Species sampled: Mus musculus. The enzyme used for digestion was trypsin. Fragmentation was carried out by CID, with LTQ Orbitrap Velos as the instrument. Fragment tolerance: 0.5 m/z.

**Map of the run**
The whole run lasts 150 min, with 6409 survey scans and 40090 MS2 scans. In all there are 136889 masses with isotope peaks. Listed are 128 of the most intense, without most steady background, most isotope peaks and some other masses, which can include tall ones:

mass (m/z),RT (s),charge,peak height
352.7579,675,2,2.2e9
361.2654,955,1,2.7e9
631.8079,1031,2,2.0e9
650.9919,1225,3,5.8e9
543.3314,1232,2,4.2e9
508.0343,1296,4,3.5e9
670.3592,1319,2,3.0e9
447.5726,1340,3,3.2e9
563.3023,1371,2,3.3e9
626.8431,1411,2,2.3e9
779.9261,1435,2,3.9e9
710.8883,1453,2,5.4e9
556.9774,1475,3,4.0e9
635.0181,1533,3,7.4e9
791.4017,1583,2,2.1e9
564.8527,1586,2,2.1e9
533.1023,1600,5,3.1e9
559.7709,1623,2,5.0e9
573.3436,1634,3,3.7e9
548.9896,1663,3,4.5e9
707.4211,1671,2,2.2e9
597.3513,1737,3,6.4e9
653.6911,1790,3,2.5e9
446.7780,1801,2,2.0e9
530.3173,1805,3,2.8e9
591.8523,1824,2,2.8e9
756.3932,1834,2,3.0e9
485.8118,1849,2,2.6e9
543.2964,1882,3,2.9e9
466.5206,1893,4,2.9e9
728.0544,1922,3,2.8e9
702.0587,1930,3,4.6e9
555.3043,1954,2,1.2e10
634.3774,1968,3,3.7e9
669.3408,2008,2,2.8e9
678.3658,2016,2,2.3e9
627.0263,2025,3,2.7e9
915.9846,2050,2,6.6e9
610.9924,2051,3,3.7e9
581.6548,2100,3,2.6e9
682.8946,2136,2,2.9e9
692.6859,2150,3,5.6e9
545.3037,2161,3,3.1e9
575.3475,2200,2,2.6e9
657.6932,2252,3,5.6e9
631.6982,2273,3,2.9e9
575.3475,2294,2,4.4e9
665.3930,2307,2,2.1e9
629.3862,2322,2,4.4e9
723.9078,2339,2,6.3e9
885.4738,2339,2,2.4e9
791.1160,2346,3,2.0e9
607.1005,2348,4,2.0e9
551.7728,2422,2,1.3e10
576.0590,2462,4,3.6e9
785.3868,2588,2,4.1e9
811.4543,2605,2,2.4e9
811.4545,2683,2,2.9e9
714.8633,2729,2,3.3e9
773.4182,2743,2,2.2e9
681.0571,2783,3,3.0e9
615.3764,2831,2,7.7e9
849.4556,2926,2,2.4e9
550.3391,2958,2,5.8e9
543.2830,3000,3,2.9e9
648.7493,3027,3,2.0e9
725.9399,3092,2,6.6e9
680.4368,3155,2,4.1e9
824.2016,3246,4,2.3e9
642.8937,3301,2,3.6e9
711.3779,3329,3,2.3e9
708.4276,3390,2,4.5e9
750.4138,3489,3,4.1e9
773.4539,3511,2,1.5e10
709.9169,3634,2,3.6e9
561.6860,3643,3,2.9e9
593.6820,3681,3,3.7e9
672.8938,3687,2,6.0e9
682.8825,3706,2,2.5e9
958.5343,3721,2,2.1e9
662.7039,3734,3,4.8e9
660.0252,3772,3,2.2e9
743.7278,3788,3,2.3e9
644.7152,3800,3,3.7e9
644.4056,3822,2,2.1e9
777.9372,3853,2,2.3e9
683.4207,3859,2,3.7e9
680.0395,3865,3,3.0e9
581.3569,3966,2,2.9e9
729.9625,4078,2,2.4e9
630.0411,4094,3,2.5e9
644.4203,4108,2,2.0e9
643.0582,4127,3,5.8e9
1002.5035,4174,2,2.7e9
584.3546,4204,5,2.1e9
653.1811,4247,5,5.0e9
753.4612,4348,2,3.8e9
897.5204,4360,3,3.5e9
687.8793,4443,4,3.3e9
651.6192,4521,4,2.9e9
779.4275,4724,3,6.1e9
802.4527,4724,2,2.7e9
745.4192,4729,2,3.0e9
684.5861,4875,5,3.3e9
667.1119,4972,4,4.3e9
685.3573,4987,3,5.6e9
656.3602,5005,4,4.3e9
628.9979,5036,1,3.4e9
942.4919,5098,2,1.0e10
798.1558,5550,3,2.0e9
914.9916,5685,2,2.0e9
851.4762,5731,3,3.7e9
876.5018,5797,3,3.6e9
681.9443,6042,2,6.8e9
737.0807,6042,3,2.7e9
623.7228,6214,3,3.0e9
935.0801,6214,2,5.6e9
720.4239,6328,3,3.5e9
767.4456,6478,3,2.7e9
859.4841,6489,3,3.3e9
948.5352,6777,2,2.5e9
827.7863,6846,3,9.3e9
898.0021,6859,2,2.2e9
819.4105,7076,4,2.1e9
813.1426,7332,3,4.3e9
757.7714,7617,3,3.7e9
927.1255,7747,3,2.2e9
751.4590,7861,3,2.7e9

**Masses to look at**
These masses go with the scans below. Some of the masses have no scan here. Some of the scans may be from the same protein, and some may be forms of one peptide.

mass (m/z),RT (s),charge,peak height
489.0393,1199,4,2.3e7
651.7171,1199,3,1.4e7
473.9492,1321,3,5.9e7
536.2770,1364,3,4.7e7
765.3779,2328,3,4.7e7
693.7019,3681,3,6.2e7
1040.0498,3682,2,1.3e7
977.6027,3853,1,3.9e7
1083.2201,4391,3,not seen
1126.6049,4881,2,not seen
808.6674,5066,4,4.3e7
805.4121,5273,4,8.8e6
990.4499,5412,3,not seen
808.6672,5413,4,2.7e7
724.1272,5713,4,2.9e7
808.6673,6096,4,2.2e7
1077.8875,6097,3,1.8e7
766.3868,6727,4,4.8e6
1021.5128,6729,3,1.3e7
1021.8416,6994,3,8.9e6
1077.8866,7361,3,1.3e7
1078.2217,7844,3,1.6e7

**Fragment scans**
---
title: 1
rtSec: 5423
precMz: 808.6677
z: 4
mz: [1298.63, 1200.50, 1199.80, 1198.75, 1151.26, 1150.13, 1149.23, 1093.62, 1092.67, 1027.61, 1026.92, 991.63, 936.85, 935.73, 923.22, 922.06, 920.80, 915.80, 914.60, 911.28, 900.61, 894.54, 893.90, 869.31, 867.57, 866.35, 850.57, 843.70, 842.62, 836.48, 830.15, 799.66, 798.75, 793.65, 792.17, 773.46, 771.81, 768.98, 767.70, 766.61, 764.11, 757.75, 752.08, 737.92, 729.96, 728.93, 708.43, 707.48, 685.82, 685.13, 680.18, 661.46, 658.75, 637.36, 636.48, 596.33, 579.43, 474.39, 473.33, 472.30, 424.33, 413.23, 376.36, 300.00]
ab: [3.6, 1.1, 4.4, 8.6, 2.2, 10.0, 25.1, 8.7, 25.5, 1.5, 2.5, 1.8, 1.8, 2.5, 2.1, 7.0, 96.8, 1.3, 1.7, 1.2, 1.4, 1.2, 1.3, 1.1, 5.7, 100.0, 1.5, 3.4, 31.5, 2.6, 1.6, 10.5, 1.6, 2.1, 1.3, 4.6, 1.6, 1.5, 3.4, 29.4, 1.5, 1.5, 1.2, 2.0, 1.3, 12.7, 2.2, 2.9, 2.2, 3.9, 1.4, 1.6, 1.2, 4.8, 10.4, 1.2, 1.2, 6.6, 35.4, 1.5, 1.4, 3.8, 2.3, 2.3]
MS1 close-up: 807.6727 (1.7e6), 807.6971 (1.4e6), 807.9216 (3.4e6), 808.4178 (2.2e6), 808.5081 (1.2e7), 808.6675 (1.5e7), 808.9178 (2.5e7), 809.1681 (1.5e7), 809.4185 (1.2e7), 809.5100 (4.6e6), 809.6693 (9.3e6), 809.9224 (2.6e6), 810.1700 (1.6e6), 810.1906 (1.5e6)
Potential peptides:
  (+229.16)-DGGQYALVAAC(+125.05)AAGGQGHAMIVEAYPK(+229.16): high, 90%
From: Trifunctional enzyme subunit beta, mitochondrial (Hadhb, Q99JY0)
Assigned peaks: 473.33 is y2, 1092.67 is b20^2, 1149.23 is b21^2, 636.48 is y3, 1198.75 is b22^2, 474.39 is y2+i, 637.36 is y3+i, 773.46 is b13^2, 1298.63 is b24^2, 707.48 is y4, 836.48 is y5, 1026.92 is b19^2, 935.73 is y6, 376.36 is y1, 936.85 is y6+i

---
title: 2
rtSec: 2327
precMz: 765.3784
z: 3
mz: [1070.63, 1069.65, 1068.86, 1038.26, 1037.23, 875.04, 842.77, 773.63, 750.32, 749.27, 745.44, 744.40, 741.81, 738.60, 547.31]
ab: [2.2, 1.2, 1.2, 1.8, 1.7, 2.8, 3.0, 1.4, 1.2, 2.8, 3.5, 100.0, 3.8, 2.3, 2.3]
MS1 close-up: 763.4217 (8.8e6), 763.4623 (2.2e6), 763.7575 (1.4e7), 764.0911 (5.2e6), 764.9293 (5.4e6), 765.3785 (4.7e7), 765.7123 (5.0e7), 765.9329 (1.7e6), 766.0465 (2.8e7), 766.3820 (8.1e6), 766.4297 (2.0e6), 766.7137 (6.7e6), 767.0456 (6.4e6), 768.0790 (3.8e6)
Potential peptides:
  (+229.16)-AMDSDWFAQNYM(+15.99)GRK(+229.16): low, 60%
  another sequence or form: low, 40%
From: Trifunctional enzyme subunit beta, mitochondrial (Hadhb, Q99JY0), if the peptide is right
Assigned peaks: 749.27 is b5, 547.31 is b3, 750.32 is b5+i

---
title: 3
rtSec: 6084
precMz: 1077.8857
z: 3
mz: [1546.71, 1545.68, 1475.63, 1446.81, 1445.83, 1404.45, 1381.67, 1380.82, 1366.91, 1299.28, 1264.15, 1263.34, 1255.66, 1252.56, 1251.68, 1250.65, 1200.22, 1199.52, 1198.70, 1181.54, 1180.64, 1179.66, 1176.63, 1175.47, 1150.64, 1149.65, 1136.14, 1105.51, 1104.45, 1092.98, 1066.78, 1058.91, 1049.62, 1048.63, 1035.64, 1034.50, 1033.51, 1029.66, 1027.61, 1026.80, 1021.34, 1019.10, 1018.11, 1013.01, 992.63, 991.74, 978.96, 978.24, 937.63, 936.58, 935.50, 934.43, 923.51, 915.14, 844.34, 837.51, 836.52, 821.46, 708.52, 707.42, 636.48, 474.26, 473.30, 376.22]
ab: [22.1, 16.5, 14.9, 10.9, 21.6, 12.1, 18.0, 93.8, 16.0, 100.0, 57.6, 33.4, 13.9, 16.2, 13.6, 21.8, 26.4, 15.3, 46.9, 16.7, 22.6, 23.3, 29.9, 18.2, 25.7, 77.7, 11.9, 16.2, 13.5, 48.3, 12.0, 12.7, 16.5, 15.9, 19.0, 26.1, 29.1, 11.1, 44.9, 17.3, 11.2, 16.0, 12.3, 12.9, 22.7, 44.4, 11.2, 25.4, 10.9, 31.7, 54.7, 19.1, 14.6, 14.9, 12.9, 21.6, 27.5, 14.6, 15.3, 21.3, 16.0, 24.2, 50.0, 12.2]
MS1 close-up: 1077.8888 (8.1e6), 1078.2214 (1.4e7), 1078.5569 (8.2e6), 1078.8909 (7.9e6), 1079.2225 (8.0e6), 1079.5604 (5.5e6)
The same neutral mass as scan 1, at another charge, but 11 min later. Shared peaks include scan 1's b20^2, b22^2, y1, y2, y3, y4, y5 and y6.
Potential peptides:
  (+229.16)-DGGQYALVAAC(+125.05)AAGGQGHAMIVEAYPK(+229.16): very high, 99%
From: Trifunctional enzyme subunit beta, mitochondrial (Hadhb, Q99JY0)
Assigned peaks: 1149.65 is y20^2, 935.50 is y6, 473.30 is y2, 1092.98 is b20^2, 1198.70 is b22^2, 991.74 is b18^2, 1263.34 is b23^2, 936.58 is y6+i, 1033.51 is b8, 836.52 is y5, 1179.66 is y8, 1250.65 is y9, 707.42 is y4, 934.43 is b7, 1175.47 is b10, 1545.68 is b13, 636.48 is y3, 1048.63 is y7, 915.14 is y16^2, 821.46 is b6 or b15-18^2, 1251.68 is y9+i, 1104.45 is b9, 1018.11 is b19-18^2, 376.22 is y1

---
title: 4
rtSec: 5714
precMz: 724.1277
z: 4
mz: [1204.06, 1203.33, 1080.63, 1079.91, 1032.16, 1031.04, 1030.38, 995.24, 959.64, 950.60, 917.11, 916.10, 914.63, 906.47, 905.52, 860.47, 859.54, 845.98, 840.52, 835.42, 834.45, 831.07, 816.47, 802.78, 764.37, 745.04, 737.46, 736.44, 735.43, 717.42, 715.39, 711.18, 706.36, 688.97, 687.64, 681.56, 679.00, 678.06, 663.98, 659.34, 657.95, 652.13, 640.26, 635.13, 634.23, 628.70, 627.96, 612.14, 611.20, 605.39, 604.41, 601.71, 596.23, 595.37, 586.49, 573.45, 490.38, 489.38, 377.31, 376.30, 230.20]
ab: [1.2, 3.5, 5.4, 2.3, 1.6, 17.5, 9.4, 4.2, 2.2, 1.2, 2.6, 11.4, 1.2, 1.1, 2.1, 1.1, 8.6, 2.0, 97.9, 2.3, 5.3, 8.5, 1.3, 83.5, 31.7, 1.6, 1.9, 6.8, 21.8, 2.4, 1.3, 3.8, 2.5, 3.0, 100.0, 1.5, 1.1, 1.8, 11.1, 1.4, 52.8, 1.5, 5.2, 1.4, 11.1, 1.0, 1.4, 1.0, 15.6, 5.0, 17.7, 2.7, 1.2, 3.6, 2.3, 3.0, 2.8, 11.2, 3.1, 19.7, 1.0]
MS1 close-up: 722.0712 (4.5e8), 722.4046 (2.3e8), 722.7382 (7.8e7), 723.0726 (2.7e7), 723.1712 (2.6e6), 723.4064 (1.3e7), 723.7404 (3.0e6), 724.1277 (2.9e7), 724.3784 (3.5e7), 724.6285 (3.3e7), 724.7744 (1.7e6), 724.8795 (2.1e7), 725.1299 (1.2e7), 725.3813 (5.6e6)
Potential peptides:
  (+229.16)-AGGMHHVC(+125.05)IEVDNISAAVMDLK(+229.16): very high, 99%
From: Methylmalonyl-CoA epimerase, mitochondrial (Mcee, Q9D1I5)
Assigned peaks: 687.64 is b17^3, 802.78 is b12^2 or b20^3, 764.37 is b19^3, 735.43 is y4, 376.30 is y1, 604.41 is y3, 611.20 is b14^3, 916.10 is b14^2, 489.38 is y2, 663.98 is b16^3, 1030.38 is b17^2, 859.54 is b13^2, 736.44 is y4+i, 834.45 is y5, 605.39 is y3+i, 995.24 is b16^2, 1203.33 is b20^2, 377.31 is y1+i, 490.38 is y2+i, 717.42 is y4-18, 586.49 is y3-18, 1079.91 is b18^2, 835.42 is y5+i, 905.52 is y6, 906.47 is y6+i

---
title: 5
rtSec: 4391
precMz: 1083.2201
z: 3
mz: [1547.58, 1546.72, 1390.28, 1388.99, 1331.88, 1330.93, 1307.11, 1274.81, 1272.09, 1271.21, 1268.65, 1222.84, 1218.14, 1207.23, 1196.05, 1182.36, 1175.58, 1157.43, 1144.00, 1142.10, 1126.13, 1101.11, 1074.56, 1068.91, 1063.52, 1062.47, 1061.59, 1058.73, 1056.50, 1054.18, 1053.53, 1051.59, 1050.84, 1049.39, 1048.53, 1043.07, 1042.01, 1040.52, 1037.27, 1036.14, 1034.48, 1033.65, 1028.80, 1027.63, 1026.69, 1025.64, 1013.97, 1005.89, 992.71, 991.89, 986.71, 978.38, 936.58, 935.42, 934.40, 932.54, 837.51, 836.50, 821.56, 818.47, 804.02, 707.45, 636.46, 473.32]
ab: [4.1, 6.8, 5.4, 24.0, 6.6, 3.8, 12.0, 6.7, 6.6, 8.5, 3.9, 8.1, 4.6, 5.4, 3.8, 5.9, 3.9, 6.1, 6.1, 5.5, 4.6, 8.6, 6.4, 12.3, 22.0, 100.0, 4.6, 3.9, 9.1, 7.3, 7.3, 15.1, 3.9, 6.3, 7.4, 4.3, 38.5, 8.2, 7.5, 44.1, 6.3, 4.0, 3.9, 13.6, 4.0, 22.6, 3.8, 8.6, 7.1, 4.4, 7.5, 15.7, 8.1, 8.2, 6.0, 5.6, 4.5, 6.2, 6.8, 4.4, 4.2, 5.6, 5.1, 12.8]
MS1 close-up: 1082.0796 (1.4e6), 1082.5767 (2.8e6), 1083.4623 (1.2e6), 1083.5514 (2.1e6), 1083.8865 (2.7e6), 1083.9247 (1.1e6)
Against scan 1, the neutral mass is about 16.00 Da heavier. Recurring here: scan 1's y2, y3, y4, y5 and y6. Moved by the same mass, divided by the ion's charge: scan 1's b24^2 to 1307.11.
Potential peptides:
  (+229.16)-DGGQYALVAAC(+125.05)AAGGQGHAM(+15.99)IVEAYPK(+229.16): very high, 99%
From: Trifunctional enzyme subunit beta, mitochondrial (Hadhb, Q99JY0)
Assigned peaks: 473.32 is y2, 1307.11 is b24^2, 1271.21 is b23^2, 935.42 is y6, 1048.53 is y7, 1049.39 is y7+i, 836.50 is y5, 934.40 is b7, 707.45 is y4, 636.46 is y3, 818.47 is y5-18, 1033.65 is b8, 1175.58 is b10

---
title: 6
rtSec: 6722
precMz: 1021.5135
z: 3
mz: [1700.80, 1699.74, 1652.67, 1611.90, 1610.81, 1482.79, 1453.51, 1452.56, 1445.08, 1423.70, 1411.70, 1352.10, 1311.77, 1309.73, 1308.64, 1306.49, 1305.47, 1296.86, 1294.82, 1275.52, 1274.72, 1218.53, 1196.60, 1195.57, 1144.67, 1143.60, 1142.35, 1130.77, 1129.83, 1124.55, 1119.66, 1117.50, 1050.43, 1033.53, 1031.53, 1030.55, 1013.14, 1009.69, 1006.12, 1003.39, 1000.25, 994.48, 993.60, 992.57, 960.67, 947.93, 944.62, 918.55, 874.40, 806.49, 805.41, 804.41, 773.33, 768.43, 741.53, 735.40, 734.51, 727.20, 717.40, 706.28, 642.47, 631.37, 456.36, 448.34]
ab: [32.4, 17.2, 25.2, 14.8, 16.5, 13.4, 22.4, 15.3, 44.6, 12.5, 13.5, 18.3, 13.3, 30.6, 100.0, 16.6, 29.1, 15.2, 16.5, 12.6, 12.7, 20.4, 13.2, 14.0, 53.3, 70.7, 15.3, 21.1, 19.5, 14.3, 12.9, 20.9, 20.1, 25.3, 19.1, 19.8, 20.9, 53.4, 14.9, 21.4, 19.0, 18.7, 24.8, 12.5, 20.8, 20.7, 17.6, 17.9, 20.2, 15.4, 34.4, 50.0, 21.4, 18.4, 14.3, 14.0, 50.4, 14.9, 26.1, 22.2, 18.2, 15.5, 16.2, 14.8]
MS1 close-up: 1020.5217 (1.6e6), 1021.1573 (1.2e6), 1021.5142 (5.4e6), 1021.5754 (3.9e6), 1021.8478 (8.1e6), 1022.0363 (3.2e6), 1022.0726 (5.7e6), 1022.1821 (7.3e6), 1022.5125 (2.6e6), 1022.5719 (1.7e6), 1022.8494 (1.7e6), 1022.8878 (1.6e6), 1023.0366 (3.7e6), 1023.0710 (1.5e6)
Potential peptides:
  (+229.16)-LNFLSPELPAVAEFSTNETMGHSADR: very high, 99%
From: Trifunctional enzyme subunit beta, mitochondrial (Hadhb, Q99JY0)
Assigned peaks: 1308.64 is b22^2, 1143.60 is b8, 1144.67 is b8+i, 804.41 is b5, 1445.08 is b25^2, 1305.47 is y12, 717.40 is b4, 1652.67 is y15, 1003.39 is y9, 773.33 is y7, 1117.50 is y10, 960.67 is y18^2, 1218.53 is y11, 874.40 is y8, 1030.55 is b7, 1306.49 is y12+i, 1610.81 is b13, 1452.56 is y13, 727.20 is y13^2, 1611.90 is b13+i, 1311.77 is b10

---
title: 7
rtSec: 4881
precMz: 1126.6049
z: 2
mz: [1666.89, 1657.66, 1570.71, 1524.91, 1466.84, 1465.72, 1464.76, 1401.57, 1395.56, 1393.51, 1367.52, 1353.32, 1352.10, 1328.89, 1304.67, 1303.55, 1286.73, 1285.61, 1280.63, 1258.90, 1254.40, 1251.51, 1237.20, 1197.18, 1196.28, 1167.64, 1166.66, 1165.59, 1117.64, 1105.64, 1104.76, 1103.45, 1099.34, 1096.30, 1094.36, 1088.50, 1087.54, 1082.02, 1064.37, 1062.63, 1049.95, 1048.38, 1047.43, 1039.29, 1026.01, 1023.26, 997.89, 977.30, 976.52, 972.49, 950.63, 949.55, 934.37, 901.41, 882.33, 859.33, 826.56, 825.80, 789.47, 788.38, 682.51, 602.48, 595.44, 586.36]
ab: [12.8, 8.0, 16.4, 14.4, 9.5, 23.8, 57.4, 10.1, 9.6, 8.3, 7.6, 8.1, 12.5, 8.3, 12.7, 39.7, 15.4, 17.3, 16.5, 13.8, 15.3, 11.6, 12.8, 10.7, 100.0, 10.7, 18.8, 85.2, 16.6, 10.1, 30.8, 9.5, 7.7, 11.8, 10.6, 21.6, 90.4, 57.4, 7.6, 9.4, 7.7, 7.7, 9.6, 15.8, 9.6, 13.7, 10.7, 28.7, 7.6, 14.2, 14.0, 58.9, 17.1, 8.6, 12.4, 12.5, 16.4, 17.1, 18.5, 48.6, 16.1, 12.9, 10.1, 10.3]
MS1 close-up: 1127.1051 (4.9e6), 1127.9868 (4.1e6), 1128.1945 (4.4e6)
Potential peptides:
  (+229.16)-GLGESDALDSEPAVSPLLPR: high, 90%
From: Tyrosine-protein kinase ABL1 (Abl1, P00520)
Assigned peaks: 1087.54 is b9, 1165.59 is y11, 949.55 is y9, 1464.76 is y14, 788.38 is b6, 1303.55 is b11, 1465.72 is y14+i, 1088.50 is b9+i, 1166.66 is y11+i, 789.47 is b6+i, 1285.61 is b11-18, 1117.64 is precursor-18^2, 1280.63 is y12, 1570.71 is b14, 682.51 is y6, 1286.73 is b11-18+i, 972.49 is b8, 950.63 is y9+i, 1666.89 is y16, 1304.67 is b11+i, 859.33 is b7, 586.36 is b4, 595.44 is y5, 1657.66 is b15

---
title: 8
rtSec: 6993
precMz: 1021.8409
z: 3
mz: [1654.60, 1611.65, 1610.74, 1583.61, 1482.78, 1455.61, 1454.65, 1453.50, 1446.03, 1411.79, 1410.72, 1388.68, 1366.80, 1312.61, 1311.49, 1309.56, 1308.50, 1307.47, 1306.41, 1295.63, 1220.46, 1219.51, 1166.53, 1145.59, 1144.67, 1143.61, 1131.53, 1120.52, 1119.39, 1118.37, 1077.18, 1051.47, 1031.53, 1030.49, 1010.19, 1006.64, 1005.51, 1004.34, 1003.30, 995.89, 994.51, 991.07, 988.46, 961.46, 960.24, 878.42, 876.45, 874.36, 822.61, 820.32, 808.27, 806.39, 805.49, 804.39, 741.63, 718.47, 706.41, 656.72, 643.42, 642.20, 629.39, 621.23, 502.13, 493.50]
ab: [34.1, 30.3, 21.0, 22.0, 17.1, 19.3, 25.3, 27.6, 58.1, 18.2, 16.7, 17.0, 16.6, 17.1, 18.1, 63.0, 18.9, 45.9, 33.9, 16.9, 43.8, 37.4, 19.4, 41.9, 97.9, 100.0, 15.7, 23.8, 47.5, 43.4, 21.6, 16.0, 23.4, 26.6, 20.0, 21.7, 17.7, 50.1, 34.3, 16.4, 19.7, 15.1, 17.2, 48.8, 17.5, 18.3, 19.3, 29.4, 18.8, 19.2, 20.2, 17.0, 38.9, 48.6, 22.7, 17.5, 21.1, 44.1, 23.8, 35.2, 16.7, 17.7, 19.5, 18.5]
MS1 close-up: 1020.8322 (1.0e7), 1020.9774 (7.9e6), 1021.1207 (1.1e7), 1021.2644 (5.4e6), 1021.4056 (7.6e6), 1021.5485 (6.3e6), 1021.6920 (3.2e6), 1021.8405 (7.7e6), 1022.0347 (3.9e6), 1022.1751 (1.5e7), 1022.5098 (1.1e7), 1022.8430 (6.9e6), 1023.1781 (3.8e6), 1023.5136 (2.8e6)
Compared with scan 6, this peptide measures about 0.98 Da heavier. Recurring here: that scan's y8, y9 and y18^2.
Potential peptides:
  (+229.16)-LN(+0.98)FLSPELPAVAEFSTNETMGHSADR: high, 85%
  another sequence or form: very low, 15%
From: Trifunctional enzyme subunit beta, mitochondrial (Hadhb, Q99JY0)
Assigned peaks: 642.20 is y6, 1003.30 is y9, 1611.65 is b13, 874.36 is y8, 502.13 is y9^2, 876.45 is y16^2, 1411.79 is b11, 960.24 is y18^2, 718.47 is b4, 1482.78 is b12, 1295.63 is b10-17

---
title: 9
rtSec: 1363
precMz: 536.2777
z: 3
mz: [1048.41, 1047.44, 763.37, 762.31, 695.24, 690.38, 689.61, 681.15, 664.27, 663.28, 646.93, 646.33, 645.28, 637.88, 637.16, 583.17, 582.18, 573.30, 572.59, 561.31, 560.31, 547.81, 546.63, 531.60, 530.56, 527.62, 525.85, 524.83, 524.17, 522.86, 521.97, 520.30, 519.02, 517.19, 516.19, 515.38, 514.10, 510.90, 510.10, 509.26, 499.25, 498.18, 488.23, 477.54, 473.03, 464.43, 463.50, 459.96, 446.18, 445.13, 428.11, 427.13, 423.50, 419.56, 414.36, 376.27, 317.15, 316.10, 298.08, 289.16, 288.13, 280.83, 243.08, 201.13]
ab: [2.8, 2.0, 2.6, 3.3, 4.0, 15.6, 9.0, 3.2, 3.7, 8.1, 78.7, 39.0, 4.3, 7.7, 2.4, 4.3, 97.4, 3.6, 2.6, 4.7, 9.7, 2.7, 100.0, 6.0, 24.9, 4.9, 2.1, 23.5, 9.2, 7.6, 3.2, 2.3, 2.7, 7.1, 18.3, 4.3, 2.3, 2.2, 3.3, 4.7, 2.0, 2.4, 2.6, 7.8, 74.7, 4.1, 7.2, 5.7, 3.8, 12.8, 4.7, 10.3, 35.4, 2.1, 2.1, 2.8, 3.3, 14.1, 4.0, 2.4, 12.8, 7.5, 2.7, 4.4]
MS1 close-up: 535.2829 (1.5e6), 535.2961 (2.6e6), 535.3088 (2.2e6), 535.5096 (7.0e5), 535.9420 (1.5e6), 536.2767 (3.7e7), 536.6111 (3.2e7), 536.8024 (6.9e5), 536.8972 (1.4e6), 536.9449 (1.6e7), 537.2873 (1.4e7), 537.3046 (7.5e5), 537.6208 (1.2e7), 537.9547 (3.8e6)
Potential peptides:
  C(+125.05)SEAFVREPSK(+229.16): very high, 99%
From: Carnitine O-palmitoyltransferase 2, mitochondrial (Cpt2, P52825)
Assigned peaks: 546.63 is y7^2, 582.18 is y8^2, 473.03 is y6^2, 646.33 is y9^2, 423.50 is y5^2, 530.56 is precursor-18^3, 516.19 is b4, 316.10 is b2, 288.13 is a2, 445.13 is b3, 427.13 is b3-18, 560.31 is y3, 524.17 is b8^2, 689.61 is y4 or y10^2, 663.28 is b5, 517.19 is b4+i, 561.31 is y3+i, 201.13 is a1, 645.28 is b5-18, 298.08 is b2-18, 446.18 is b3+i, 664.27 is b5+i, 762.31 is b6, 376.27 is y1, 488.23 is a4, 498.18 is b4-18, 1047.44 is b8

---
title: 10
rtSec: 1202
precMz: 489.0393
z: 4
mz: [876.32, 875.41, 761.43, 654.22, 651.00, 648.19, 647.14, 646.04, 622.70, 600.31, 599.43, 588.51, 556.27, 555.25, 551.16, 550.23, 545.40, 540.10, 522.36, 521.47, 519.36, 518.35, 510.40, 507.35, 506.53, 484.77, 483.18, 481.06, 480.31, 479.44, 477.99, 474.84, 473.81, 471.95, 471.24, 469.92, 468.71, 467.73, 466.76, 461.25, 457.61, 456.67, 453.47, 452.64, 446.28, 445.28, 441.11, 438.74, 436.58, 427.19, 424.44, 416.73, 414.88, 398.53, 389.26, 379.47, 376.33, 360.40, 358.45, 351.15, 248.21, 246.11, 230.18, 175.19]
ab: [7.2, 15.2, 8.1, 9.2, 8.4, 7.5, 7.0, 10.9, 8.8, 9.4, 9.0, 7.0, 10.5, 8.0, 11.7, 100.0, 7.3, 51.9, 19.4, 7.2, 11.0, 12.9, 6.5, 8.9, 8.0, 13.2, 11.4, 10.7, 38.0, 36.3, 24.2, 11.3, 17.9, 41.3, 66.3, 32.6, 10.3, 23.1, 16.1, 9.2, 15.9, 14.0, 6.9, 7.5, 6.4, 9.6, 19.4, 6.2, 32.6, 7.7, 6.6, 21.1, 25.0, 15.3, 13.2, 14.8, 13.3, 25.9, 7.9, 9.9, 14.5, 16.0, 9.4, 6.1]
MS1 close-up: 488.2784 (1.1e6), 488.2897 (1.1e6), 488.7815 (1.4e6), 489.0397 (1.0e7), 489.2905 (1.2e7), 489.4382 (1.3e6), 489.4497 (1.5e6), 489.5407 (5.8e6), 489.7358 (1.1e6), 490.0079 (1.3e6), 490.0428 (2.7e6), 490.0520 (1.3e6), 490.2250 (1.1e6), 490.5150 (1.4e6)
Potential peptides:
  (+229.16)-QK(+229.16)LIHGGNEETLR: very high, 99%
From: Carnitine O-palmitoyltransferase 2, mitochondrial (Cpt2, P52825)
Assigned peaks: 471.24 is b4^2, 540.10 is b5^2, 479.44 is b9^3, 436.58 is b8^3, 414.88 is b3^2, 398.53 is b7^3, 875.41 is y8, 379.47 is b6^3, 484.77 is precursor-18^4, 389.26 is y3, 518.35 is y4, 556.27 is b11^3, 654.22 is b8^2, 761.43 is y6, 876.32 is y8+i, 175.19 is y1

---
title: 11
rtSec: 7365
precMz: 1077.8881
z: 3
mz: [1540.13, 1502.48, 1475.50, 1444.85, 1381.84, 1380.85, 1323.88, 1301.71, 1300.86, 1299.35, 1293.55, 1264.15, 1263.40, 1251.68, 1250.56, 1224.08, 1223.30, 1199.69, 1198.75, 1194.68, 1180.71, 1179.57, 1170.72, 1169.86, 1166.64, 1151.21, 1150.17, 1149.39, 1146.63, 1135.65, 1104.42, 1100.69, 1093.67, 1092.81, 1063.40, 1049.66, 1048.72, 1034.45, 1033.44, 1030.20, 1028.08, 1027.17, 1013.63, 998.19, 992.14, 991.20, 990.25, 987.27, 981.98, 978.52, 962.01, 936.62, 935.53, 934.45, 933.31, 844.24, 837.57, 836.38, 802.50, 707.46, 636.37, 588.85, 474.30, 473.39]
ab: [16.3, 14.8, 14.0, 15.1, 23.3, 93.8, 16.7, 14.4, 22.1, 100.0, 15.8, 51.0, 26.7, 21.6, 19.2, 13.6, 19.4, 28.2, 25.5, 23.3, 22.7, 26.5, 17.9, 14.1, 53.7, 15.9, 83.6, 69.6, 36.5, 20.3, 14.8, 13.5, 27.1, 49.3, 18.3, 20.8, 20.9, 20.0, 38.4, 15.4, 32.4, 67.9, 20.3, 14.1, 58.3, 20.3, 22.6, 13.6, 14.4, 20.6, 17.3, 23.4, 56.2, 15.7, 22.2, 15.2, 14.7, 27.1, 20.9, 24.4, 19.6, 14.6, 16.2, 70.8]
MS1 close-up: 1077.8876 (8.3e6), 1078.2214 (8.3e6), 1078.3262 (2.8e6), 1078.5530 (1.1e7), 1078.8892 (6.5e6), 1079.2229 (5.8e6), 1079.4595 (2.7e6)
Same neutral mass as scan 1, at another charge, but 32 min later. Recurring here: that scan's b19^2, b20^2, b22^2, y2, y3, y4, y5 and y6.
Potential peptides:
  (+229.16)-DGGQYALVAAC(+125.05)AAGGQGHAMIVEAYPK(+229.16): very high, 99%
From: Trifunctional enzyme subunit beta, mitochondrial (Hadhb, Q99JY0)
Assigned peaks: 473.39 is y2, 1149.39 is y20^2 or b21^2, 1027.17 is b19^2, 935.53 is y6, 1092.81 is b20^2, 1033.44 is b8, 836.38 is y5, 1263.40 is b23^2, 1179.57 is y8, 1198.75 is b22^2, 707.46 is y4, 936.62 is y6+i, 1180.71 is y8+i, 1048.72 is y7, 1034.45 is b8+i, 636.37 is y3, 1250.56 is y9, 474.30 is y2+i, 844.24 is y14^2, 1444.85 is y11, 1104.42 is b9, 837.57 is y5+i

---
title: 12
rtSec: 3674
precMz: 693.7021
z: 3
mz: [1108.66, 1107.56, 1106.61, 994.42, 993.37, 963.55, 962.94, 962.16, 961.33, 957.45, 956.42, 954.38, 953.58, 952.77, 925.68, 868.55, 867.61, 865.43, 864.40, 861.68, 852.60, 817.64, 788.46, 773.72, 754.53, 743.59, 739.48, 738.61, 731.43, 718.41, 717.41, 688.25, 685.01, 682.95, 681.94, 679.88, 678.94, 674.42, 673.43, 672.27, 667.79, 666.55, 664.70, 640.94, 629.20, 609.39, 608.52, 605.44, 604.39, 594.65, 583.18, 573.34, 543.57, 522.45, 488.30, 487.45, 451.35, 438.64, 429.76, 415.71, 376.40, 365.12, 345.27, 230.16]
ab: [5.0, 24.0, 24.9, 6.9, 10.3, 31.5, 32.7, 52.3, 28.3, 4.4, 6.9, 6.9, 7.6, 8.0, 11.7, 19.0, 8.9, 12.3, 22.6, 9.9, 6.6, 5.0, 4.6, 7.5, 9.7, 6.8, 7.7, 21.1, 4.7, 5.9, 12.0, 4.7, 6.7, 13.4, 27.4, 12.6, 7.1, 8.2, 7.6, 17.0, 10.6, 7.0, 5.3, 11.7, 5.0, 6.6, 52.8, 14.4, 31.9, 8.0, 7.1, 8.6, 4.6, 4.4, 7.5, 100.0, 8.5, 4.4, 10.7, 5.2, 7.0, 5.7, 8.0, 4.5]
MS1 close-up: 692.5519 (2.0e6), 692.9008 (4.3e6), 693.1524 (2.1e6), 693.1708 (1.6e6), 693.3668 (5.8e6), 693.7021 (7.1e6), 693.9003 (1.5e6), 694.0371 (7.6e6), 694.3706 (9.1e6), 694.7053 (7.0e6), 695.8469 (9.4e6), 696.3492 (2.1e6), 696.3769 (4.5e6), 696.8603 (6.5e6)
Potential peptides:
  (+229.16)-DVEREDIEFIC(+125.05)K(+229.16): very high, 99%
From: T-complex protein 1 subunit delta (Cct4, P80315)
Assigned peaks: 487.45 is b6^2, 608.52 is b8^2, 604.39 is y2, 681.94 is b9^2, 1106.61 is y6, 864.40 is y4, 738.61 is b10^2, 605.44 is y2+i, 865.43 is y4+i, 717.41 is y3, 429.76 is b5^2, 993.37 is y5, 573.34 is b3, 345.27 is b1, 376.40 is y1, 994.42 is y5+i, 852.60 is b11^2, 718.41 is y3+i

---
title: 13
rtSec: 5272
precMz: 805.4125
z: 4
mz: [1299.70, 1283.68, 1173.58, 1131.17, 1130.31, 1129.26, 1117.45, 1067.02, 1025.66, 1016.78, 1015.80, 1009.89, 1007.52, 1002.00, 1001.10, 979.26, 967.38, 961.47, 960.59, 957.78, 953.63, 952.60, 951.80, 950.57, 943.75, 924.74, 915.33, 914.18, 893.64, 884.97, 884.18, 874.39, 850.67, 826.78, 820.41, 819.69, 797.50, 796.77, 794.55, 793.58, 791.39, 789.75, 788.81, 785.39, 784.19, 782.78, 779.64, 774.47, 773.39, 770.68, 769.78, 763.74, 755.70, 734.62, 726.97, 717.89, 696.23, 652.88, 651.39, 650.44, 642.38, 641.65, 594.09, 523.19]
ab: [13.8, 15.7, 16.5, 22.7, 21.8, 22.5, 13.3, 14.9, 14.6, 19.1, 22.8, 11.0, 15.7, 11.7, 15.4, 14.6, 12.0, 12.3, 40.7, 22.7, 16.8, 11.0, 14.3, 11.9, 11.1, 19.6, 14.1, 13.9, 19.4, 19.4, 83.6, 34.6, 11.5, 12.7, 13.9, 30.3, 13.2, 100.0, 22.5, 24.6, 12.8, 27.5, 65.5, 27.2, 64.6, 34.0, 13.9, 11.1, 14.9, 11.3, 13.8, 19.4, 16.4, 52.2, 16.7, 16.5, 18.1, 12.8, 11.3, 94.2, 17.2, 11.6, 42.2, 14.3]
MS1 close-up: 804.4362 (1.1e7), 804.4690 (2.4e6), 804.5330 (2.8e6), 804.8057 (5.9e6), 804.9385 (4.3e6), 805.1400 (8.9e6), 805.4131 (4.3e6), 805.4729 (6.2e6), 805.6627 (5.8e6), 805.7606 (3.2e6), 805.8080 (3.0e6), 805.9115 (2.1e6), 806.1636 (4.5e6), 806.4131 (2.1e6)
Against scan 6, this peptide measures about 156.10 Da heavier. Shared peaks include that scan's y7, y8, y10 and y13^2. Moved by the same mass: scan 6's b8 to 1299.70 (b9 here).
Potential peptides:
  (+229.16)-RLNFLSPELPAVAEFSTNETMGHSADR: very high, 99%
From: Trifunctional enzyme subunit beta, mitochondrial (Hadhb, Q99JY0)
Assigned peaks: 650.44 is b9^2, 884.18 is b14^2, 784.19 is b12^2, 734.62 is b11^2, 594.09 is b8^2, 960.59 is b6 or y18^2, 874.39 is y8, 819.69 is b13^2, 957.78 is b15^2, 642.38 is y6, 726.97 is y13^2, 1173.58 is y22^2 or b19^2, 1001.10 is b16^2, 773.39 is y7, 1299.70 is b9, 1117.45 is y10, 791.39 is y14^2, 826.78 is y15^2

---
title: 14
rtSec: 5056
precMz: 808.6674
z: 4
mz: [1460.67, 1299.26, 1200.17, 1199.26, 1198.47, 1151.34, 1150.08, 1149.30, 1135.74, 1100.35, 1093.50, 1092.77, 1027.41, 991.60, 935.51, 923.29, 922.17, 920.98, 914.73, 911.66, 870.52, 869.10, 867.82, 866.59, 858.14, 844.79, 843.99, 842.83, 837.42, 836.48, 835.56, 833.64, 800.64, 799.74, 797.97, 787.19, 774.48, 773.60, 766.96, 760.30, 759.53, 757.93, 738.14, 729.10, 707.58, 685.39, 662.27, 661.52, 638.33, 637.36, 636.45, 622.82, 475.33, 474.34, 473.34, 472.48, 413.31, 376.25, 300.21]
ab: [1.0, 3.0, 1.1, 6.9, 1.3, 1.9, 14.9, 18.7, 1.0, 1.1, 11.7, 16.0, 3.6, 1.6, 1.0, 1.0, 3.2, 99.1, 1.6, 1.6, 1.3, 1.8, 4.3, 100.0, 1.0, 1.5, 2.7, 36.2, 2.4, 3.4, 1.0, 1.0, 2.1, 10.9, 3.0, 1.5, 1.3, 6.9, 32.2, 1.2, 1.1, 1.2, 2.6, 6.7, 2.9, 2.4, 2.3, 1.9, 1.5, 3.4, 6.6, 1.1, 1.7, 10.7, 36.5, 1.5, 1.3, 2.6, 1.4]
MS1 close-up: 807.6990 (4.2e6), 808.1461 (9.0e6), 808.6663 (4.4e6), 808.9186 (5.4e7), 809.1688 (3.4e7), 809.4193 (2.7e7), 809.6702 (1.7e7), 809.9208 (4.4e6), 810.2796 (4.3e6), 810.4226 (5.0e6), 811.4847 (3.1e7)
Same precursor as scan 1, but 6 min earlier. The peaks in common include scan 1's b19^2, b20^2, b21^2, y1, y2, y3, y4 and y5.
Potential peptides:
  (+229.16)-DGGQYALVAAC(+125.05)AAGGQGHAMIVEAYPK(+229.16): very high, 99%
From: Trifunctional enzyme subunit beta, mitochondrial (Hadhb, Q99JY0)
Assigned peaks: 473.34 is y2, 766.96 is y20^3, 1149.30 is b21^2, 1092.77 is b20^2, 474.34 is y2+i, 773.60 is b13^2, 636.45 is y3, 1027.41 is b19^2, 836.48 is y5, 637.36 is y3+i, 707.58 is y4, 376.25 is y1

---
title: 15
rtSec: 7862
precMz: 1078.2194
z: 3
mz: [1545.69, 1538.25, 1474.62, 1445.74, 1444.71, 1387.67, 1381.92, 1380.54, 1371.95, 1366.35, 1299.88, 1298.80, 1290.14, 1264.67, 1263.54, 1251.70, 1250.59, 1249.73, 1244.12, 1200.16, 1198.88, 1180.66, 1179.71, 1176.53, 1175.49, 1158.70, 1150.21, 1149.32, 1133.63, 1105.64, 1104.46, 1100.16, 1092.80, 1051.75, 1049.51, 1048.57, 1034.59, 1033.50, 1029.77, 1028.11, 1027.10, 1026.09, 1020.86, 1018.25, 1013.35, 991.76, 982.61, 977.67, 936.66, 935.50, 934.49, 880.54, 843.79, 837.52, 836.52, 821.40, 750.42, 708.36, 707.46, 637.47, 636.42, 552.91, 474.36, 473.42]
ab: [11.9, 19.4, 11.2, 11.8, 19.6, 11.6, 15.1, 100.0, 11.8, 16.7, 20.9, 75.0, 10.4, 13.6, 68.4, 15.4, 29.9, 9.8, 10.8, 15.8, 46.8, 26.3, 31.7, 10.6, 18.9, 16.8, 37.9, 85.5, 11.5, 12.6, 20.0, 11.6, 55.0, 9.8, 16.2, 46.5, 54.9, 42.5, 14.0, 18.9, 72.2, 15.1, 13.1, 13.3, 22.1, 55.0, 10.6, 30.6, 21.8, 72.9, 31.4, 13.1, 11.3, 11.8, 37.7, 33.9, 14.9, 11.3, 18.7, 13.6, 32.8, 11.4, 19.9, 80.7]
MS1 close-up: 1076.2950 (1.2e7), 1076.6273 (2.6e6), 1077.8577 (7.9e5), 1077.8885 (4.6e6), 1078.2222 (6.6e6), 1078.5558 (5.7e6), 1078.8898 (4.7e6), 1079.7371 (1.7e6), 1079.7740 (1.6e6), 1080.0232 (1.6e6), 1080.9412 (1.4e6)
Potential peptides:
  (+229.16)-DGGQYALVAAC(+125.05)AAGGQGHAMIVEAYPK(+229.16) selected as M+1: low, 50%
  (+229.16)-DGGQYALVAAC(+125.05)AAGGQ(+0.98)GHAMIVEAYPK(+229.16): very low, 25%
  another sequence or form: very low, 25%
The 1 Da shift has two readings: isotope or deamidation.
From: Trifunctional enzyme subunit beta, mitochondrial (Hadhb, Q99JY0), if the peptide is right
Assigned peaks, taking the likeliest candidate: 1380.54 is b25^2, 1149.32 is b21^2, 473.42 is y2, 1298.80 is b24^2, 935.50 is y6, 1027.10 is b19^2, 1263.54 is b23^2, 991.76 is b18^2, 1092.80 is b20^2, 1198.88 is b22^2, 1048.57 is y7, 1033.50 is b8, 836.52 is y5, 821.40 is b6, 636.42 is y3, 1179.71 is y8, 934.49 is b7, 1250.59 is y9, 1180.66 is y8+i, 936.66 is y6+i, 1104.46 is b9, 474.36 is y2+i, 1444.71 is y11 or y26^2, 1175.49 is b10, 707.46 is y4, 1158.70 is b10-17, 1049.51 is y7+i, 1251.70 is y9+i, 750.42 is b5, 637.47 is y3+i, 1105.64 is b9+i, 1545.69 is b13, 837.52 is y5+i, 1100.16 is y19^2, 1387.67 is y10 or y24^2, 552.91 is b9^2, 708.36 is y4+i, 1474.62 is b12, 982.61 is b18-18^2, 1176.53 is b10+i

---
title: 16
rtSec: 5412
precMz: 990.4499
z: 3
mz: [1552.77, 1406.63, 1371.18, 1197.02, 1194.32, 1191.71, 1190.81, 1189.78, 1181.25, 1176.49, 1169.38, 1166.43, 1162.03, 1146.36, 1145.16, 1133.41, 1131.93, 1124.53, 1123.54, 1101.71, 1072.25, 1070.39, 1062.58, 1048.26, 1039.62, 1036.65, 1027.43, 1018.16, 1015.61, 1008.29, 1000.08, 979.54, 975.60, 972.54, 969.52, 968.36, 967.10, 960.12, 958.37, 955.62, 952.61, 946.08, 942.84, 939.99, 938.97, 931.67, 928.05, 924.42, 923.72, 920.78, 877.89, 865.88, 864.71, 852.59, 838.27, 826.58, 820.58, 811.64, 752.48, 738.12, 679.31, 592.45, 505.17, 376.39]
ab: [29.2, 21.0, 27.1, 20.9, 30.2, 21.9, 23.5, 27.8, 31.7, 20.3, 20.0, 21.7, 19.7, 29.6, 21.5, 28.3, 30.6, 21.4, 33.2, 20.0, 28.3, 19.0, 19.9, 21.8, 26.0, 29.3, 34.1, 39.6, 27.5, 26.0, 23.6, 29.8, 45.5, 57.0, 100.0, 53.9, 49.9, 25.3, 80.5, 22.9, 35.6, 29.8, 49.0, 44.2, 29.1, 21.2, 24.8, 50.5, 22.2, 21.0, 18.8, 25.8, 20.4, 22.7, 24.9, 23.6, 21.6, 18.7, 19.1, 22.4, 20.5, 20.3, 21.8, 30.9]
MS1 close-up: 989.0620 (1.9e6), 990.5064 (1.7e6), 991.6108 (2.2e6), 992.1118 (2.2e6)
Potential peptides:
  (+229.16)-ETGMYHC(+125.05)VC(+125.05)C(+125.05)DSPLFSSEK(+229.16): very high, 99%
From: Methionine-R-sulfoxide reductase B2, mitochondrial (Msrb2, Q78J03)
Assigned peaks: 1123.54 is y8, 376.39 is y1, 1146.36 is b15^2, 1036.65 is y7, 1189.78 is b16^2, 826.58 is y5, 505.17 is y2, 1124.53 is y8+i, 679.31 is y4, 592.45 is y3, 1176.49 is b7, 752.48 is b9^2, 811.64 is b5

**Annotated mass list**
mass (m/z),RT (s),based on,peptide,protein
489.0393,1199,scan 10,(+229.16)-QK(+229.16)LIHGGNEETLR,Cpt2
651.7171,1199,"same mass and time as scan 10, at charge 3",(+229.16)-QK(+229.16)LIHGGNEETLR,Cpt2
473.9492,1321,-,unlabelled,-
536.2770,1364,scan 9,C(+125.05)SEAFVREPSK(+229.16),Cpt2
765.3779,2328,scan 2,(+229.16)-AMDSDWFAQNYM(+15.99)GRK(+229.16) (uncertain),"Hadhb, if the peptide is right"
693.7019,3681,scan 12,(+229.16)-DVEREDIEFIC(+125.05)K(+229.16),Cct4
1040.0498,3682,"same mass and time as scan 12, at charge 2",(+229.16)-DVEREDIEFIC(+125.05)K(+229.16),Cct4
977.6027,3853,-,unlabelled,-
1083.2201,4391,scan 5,(+229.16)-DGGQYALVAAC(+125.05)AAGGQGHAM(+15.99)IVEAYPK(+229.16),Hadhb
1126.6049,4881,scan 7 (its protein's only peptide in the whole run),(+229.16)-GLGESDALDSEPAVSPLLPR,Abl1 (rests on one peptide)
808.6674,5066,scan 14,(+229.16)-DGGQYALVAAC(+125.05)AAGGQGHAMIVEAYPK(+229.16),Hadhb
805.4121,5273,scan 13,(+229.16)-RLNFLSPELPAVAEFSTNETMGHSADR,Hadhb
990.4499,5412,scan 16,(+229.16)-ETGMYHC(+125.05)VC(+125.05)C(+125.05)DSPLFSSEK(+229.16),Msrb2
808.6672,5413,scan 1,(+229.16)-DGGQYALVAAC(+125.05)AAGGQGHAMIVEAYPK(+229.16),Hadhb
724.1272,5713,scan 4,(+229.16)-AGGMHHVC(+125.05)IEVDNISAAVMDLK(+229.16),Mcee
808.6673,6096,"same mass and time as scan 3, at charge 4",(+229.16)-DGGQYALVAAC(+125.05)AAGGQGHAMIVEAYPK(+229.16),Hadhb
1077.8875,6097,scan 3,(+229.16)-DGGQYALVAAC(+125.05)AAGGQGHAMIVEAYPK(+229.16),Hadhb
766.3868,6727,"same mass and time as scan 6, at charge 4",(+229.16)-LNFLSPELPAVAEFSTNETMGHSADR,Hadhb
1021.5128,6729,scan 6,(+229.16)-LNFLSPELPAVAEFSTNETMGHSADR,Hadhb
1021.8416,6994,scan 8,(+229.16)-LN(+0.98)FLSPELPAVAEFSTNETMGHSADR,Hadhb
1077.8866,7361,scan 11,(+229.16)-DGGQYALVAAC(+125.05)AAGGQGHAMIVEAYPK(+229.16),Hadhb
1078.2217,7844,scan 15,(+229.16)-DGGQYALVAAC(+125.05)AAGGQGHAMIVEAYPK(+229.16) selected as M+1 (uncertain),"Hadhb, if the peptide is right"

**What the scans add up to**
- Scans 1, 3, 5, 6, 8, 11, 13 and 14: 3 peptides of Trifunctional enzyme subunit beta, mitochondrial (Hadhb, Q99JY0). These scans cover residues 204-230 and 449-475 of its 475 residues. Scans 2 and 15 may belong here too.
- Scans 9 and 10: 2 peptides of Carnitine O-palmitoyltransferase 2, mitochondrial (Cpt2, P52825). These scans cover residues 304-316 and 512-522 of its 658 residues.